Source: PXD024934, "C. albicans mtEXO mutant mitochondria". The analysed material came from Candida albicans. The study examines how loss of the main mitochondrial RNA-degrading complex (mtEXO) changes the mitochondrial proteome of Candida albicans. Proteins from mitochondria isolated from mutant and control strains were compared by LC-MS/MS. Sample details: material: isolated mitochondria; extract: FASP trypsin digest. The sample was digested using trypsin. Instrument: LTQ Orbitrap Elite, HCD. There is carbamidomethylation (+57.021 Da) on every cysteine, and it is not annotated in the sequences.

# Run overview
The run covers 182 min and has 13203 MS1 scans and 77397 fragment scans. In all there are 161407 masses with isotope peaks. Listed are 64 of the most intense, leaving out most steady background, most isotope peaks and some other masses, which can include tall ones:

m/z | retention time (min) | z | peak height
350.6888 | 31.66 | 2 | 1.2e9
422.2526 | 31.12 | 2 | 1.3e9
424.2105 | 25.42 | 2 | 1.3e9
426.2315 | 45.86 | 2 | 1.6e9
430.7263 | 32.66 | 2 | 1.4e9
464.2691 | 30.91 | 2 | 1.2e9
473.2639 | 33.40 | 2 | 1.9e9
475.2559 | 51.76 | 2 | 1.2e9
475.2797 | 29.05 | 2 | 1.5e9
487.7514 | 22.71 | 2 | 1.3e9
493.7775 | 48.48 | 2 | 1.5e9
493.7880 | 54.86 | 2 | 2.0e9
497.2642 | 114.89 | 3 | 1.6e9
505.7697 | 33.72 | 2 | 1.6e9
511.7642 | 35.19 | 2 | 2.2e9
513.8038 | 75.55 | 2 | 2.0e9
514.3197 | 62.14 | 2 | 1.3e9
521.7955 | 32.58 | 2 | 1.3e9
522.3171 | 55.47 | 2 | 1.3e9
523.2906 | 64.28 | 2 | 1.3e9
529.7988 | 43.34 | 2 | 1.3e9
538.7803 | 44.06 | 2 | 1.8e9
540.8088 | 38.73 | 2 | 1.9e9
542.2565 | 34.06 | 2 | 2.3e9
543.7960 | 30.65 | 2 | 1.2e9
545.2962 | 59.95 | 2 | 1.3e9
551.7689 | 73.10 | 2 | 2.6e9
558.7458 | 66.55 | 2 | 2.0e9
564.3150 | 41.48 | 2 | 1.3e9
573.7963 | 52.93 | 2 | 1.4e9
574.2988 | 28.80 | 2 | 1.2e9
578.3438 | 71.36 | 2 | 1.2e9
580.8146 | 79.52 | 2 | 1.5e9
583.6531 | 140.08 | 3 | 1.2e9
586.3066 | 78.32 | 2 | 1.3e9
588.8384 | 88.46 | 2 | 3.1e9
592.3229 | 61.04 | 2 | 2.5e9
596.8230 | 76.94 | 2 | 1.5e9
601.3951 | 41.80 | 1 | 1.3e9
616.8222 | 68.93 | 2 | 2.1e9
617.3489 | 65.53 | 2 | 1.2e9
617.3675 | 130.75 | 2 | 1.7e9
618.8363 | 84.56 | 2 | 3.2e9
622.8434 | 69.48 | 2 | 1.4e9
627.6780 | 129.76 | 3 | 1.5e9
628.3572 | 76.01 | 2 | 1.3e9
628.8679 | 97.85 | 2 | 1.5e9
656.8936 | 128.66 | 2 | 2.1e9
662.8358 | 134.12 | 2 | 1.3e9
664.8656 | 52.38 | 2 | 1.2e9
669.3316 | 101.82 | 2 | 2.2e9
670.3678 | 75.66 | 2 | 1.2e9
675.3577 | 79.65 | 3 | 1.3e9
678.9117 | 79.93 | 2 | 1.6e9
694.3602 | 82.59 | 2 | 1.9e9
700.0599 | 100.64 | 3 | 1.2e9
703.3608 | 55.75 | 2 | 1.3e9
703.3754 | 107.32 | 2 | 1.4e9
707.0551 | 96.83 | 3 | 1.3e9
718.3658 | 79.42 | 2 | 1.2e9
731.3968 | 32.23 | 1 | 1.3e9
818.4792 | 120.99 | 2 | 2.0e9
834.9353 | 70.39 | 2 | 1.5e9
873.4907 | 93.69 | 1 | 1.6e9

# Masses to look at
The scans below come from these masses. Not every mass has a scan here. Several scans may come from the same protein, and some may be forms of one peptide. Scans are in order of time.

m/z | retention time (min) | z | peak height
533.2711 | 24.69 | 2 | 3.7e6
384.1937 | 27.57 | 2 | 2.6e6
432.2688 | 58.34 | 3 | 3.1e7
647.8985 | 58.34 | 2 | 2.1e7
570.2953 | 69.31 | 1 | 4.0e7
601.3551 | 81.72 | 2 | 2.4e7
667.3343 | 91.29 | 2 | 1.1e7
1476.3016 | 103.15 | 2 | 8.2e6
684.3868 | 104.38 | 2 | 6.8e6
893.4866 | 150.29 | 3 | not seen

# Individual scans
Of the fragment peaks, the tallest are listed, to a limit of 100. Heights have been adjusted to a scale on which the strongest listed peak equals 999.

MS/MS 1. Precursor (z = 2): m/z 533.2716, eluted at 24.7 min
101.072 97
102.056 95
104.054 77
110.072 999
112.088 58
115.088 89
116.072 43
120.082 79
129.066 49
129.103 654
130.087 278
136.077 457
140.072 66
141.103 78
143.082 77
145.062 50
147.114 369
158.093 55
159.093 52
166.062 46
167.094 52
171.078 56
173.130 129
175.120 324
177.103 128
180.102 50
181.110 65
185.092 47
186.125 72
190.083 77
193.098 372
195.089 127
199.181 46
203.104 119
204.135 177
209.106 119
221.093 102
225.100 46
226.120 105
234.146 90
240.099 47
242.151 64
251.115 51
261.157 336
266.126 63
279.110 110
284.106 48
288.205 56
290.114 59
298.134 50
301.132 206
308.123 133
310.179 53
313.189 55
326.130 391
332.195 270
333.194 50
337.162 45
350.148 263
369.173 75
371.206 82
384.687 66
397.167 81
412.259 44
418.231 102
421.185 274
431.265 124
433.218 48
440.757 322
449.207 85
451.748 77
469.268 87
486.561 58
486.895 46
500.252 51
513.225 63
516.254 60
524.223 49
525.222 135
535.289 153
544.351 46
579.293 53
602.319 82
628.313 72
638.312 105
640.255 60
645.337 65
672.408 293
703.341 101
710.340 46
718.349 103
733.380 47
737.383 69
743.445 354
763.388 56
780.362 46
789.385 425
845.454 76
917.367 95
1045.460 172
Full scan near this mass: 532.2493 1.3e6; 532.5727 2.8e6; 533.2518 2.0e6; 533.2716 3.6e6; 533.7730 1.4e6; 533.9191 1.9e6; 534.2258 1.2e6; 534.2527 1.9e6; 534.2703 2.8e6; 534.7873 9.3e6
Candidate peptides: {"GYSIQQQNK": 0.99}
From: Protein BFR2 (BFR2, Q5ACL9)
Ions assigned:
ion	m/z
imm(Q)	101.072
y1-H2O	129.103
y1-NH3	130.087
imm(Y)	136.077
y1	147.114
a2	193.098
b2	221.093
y2	261.157
b3-H2O	290.114
b3	308.123
y6-NH3^2	371.206
y4-NH3	500.252
y5-NH3	628.313
y5	645.337
y7	845.454

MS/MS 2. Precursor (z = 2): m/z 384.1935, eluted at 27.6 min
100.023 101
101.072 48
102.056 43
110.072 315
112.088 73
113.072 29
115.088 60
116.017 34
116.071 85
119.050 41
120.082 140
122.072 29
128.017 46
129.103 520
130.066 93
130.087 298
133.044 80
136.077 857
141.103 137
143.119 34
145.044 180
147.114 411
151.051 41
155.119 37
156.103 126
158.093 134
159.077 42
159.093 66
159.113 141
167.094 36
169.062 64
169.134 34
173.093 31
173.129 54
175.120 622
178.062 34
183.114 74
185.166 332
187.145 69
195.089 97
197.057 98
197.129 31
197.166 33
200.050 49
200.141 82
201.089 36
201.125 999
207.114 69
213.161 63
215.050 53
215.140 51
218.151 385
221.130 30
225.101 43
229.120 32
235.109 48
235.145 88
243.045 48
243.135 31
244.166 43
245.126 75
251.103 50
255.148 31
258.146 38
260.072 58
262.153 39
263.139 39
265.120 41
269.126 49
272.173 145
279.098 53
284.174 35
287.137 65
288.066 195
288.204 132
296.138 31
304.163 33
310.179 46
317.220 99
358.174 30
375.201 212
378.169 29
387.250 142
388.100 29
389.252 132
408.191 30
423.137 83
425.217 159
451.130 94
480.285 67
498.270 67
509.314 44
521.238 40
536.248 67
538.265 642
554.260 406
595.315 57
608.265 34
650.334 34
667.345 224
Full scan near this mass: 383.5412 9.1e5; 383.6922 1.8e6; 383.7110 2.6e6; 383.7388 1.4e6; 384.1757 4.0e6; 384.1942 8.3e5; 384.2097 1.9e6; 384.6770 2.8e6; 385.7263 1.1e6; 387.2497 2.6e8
Candidate peptides: {"NGDYLGK via the M+1 peak": 0.50, "something unlisted": 0.50}
From: CTP synthase (URA7, Q5AK79), if the peptide is right
Ions assigned:
ion	m/z
y1-H2O	129.103
y1-NH3	130.087
imm(Y)	136.077
y1	147.114
y3	317.220
y4	480.285
y5	595.315

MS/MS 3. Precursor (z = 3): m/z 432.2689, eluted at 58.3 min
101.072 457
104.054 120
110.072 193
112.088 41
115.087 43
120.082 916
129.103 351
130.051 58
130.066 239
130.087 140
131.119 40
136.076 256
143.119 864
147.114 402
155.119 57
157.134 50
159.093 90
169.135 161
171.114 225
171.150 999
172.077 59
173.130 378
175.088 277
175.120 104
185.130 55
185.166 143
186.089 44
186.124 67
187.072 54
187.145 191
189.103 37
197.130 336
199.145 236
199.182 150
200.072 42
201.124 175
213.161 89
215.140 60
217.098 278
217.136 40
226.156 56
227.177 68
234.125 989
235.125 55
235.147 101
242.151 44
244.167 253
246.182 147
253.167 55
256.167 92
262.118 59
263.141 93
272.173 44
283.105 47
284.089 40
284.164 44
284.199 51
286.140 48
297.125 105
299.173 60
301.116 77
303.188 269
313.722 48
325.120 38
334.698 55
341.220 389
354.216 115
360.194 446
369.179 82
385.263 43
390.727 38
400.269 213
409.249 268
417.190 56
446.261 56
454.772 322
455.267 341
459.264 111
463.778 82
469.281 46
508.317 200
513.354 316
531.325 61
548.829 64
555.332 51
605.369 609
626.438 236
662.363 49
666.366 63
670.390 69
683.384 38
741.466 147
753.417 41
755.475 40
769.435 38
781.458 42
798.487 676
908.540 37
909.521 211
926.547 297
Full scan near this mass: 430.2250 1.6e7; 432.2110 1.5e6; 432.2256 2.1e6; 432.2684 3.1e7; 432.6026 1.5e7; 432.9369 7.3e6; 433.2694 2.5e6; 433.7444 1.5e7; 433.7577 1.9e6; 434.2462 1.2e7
Candidate peptides: {"VVGIQGDIIRPK": 0.99}
From: Mitochondrial inner membrane protease subunit (IMP2, A0A1D8PN24)
Ions assigned:
ion	m/z
imm(Q)	101.072
imm(R-NH3)	112.088
y1-H2O	129.103
y1-NH3	130.087
y1	147.114
a2	171.150
b2	199.145
y2-H2O	226.156
y2	244.167
b3	256.167
internal GDI	286.140
internal GIQ	299.173
internal QGD	301.116
y5^2	313.722
y3	400.269
y8-H2O^2	454.772
y8-NH3^2	455.267
y8^2	463.778
y4	513.354
y10^2	548.829
y5	626.438
y6	741.466
y7-NH3	781.458
y7	798.487
y8-H2O	908.540
y8-NH3	909.521
y8	926.547

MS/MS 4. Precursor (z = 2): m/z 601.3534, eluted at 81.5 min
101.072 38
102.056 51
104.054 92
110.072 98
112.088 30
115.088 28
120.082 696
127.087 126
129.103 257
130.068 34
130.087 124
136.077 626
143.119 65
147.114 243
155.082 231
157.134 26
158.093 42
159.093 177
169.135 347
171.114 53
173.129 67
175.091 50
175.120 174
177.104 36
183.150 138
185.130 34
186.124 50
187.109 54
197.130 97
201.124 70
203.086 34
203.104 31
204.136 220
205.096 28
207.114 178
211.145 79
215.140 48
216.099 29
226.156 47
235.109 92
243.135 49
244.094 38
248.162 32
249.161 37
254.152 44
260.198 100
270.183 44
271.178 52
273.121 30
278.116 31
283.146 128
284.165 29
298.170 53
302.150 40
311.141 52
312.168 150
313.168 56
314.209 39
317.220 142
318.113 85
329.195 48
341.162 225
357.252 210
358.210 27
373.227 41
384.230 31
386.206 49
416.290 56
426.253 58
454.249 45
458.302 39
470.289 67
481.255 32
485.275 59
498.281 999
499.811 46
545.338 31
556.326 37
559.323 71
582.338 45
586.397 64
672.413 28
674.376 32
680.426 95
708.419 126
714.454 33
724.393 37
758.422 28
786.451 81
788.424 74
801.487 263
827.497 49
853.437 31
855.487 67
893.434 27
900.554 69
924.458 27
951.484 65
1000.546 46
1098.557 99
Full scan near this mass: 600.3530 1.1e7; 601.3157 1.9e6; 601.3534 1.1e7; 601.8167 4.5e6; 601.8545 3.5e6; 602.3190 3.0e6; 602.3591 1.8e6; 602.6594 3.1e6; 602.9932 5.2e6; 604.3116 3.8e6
Candidate peptides: {"FGPVSQGLVIGK": 0.99}
From: Mitochondrial inner membrane protease subunit (IMP2, A0A1D8PN24)
Ions assigned:
ion	m/z
imm(Q)	101.072
imm(F)	120.082
y1-H2O	129.103
y1-NH3	130.087
y1	147.114
a2	177.104
y2-H2O	186.124
y2-NH3	187.109
y2	204.136
b2	205.096
internal GPV	254.152
internal GLV	270.183
internal SQG	273.121
b3	302.150
y3	317.220
internal SQGL	386.206
y4	416.290
y6	586.397
y7	714.454
y8	801.487
y9	900.554

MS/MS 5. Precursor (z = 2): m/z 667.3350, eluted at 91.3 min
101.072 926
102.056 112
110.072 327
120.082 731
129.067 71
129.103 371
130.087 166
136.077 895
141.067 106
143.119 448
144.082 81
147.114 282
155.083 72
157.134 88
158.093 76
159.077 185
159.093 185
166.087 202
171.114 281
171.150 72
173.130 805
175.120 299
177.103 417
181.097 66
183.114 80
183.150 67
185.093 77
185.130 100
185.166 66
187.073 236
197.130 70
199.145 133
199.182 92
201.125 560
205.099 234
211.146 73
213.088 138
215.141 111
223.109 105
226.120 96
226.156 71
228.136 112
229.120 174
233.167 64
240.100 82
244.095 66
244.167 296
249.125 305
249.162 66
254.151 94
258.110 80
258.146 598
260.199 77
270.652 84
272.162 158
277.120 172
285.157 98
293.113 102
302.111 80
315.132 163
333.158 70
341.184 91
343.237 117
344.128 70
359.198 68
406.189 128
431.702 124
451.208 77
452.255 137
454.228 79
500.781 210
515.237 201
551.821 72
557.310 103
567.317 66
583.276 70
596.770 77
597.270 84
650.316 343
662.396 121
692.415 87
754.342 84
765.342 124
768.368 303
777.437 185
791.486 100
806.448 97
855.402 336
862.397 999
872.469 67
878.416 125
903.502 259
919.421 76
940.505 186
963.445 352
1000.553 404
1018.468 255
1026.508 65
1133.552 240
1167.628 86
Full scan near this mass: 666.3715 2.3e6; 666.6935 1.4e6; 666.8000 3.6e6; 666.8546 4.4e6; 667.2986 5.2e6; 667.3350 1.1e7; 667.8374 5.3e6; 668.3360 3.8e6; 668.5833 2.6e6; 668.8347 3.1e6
Candidate peptides: {"SLGLTPDMIACR": 0.99}
From: CTP synthase (URA7, Q5AK79)
Ions assigned:
ion	m/z
y1-NH3	158.093
a2	173.130
y1	175.120
b2-H2O	183.114
b2	201.125
internal GLT-H2O	254.151
b3	258.146
internal GLT	272.162
internal PDM	344.128
y3	406.189
y7^2	431.702
y5	650.316
y6	765.342
y7	862.397
y8	963.445
y10	1133.552

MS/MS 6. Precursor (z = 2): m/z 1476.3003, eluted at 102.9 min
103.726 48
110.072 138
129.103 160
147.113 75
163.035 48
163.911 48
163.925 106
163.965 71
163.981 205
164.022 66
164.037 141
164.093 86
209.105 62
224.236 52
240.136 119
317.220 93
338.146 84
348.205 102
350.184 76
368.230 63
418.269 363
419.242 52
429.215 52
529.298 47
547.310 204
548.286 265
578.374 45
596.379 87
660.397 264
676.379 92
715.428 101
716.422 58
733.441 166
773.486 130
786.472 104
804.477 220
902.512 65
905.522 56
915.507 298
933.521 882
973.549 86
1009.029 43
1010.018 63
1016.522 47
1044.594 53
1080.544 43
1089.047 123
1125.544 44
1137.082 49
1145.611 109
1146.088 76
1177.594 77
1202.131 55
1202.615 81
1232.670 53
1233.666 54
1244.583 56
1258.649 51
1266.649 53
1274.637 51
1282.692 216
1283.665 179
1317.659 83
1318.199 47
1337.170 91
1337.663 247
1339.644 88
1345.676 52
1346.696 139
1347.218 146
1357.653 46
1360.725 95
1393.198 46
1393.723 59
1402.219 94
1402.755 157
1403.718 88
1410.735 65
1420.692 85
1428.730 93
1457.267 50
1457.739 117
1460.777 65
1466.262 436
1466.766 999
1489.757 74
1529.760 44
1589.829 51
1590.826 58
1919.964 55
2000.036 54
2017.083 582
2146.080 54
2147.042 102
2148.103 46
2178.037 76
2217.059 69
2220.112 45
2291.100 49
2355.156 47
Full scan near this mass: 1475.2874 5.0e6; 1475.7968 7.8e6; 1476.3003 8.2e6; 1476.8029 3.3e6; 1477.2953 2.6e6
Candidate peptides: not identified

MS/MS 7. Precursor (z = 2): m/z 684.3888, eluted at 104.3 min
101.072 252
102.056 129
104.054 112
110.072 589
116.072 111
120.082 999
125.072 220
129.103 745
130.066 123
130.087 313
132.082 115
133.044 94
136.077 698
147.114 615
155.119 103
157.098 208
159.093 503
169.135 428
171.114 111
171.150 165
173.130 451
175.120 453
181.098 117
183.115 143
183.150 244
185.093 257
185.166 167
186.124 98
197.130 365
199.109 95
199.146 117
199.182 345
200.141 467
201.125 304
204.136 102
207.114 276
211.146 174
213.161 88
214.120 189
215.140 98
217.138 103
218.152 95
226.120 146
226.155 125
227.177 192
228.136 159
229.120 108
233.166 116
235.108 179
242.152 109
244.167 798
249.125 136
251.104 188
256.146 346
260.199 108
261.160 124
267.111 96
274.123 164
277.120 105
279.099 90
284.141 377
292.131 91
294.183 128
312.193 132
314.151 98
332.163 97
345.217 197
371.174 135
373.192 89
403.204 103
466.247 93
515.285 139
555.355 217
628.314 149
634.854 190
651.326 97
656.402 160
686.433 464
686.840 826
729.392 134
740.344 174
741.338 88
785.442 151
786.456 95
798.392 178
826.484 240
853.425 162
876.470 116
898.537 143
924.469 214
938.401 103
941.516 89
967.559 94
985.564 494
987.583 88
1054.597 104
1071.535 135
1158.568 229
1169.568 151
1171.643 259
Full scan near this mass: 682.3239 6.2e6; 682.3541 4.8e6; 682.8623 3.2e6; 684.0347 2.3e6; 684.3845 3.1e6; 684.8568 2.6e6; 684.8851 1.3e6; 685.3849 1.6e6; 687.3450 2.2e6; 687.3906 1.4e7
Candidate peptides: {"VPWSLETPITPK": 0.99}
From: Uncharacterized protein (COE2, Q5AGX2)
Ions assigned:
ion	m/z
imm(E)	102.056
y1-H2O	129.103
y1-NH3	130.087
y1	147.114
imm(W)	159.093
a2	169.135
b2	197.130
y2-H2O	226.155
y2	244.167
internal TPI-H2O	294.183
internal TPI	312.193
y3	345.217
internal PWS	371.174
y5	555.355
y11^2	634.854
y6	656.402
y7	785.442
y8	898.537
y9-H2O	967.559
y9	985.564
y10	1171.643
Probable co-eluting peptide: IPSFALCQSFAK/2 at m/z 684.86, with b2 211.146, y2 218.152, y6 740.344, y7 853.425, y8 924.469, y9 1071.535, y10 1158.568

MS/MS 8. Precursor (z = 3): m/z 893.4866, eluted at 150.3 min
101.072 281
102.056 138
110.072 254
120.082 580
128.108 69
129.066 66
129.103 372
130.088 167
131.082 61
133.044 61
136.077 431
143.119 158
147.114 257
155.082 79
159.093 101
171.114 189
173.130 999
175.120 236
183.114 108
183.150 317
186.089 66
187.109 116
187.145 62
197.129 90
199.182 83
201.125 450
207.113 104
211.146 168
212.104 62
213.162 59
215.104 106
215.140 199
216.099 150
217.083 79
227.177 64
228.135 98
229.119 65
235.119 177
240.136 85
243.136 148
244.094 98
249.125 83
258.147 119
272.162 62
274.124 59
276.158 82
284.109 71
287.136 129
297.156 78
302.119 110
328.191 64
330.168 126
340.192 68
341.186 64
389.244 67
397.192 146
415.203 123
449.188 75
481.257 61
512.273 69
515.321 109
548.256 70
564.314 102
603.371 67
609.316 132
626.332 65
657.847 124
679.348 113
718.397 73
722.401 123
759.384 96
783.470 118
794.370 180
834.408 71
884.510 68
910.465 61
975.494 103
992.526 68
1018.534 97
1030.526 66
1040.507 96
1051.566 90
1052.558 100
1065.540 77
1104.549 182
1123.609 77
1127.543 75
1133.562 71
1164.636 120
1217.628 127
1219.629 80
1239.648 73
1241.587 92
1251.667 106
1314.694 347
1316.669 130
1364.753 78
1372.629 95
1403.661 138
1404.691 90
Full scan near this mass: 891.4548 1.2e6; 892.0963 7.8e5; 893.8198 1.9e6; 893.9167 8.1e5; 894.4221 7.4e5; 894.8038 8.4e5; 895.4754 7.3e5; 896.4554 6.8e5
Candidate peptides: {"TVTDILPHFVQLPIEEQDTLIEK": 0.99}
From: Uncharacterized protein (COE2, Q5AGX2)
Ions assigned:
ion	m/z
imm(Q)	101.072
imm(E)	102.056
imm(H)	110.072
imm(F)	120.082
y1-H2O	129.103
y1-NH3	130.088
y1	147.114
a2	173.130
b2-H2O	183.114
b2	201.125
y2-H2O	258.147
y2	276.158
internal TDI	330.168
y3	389.244
internal PHFV	481.257
b5-H2O	512.273
y5	603.371
y10^2	609.316
b11^2	626.332
y11^2	657.847
y6	718.397
b7-H2O	722.401
y8	975.494
y17^2	1018.534
y9	1104.549
b10	1123.609
y10	1217.628
y21^2	1239.648
b11	1251.667
y11	1314.694
b12	1364.753

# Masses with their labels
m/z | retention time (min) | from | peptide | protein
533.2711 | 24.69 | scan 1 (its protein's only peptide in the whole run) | GYSIQQQNK | BFR2 (rests on one peptide)
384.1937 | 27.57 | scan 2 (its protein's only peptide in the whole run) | NGDYLGK via the M+1 peak (only a guess) | URA7, if the peptide is right (rests on one peptide)
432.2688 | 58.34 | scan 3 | VVGIQGDIIRPK | IMP2
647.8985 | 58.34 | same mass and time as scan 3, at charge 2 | VVGIQGDIIRPK | IMP2
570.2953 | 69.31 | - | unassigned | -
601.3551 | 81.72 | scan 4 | FGPVSQGLVIGK | IMP2
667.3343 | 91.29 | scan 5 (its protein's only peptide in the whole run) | SLGLTPDMIACR | URA7 (rests on one peptide)
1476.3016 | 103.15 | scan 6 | unassigned | -
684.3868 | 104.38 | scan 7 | VPWSLETPITPK | COE2
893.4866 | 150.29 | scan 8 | TVTDILPHFVQLPIEEQDTLIEK | COE2

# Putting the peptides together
- Scans 3 and 4: 2 peptides of Mitochondrial inner membrane protease subunit (IMP2, A0A1D8PN24). These scans cover residues 89-100 and 132-143 of its 162 residues.
- Scans 7 and 8: 2 peptides of Uncharacterized protein (COE2, Q5AGX2). These scans cover residues 22-56 of its 443 residues.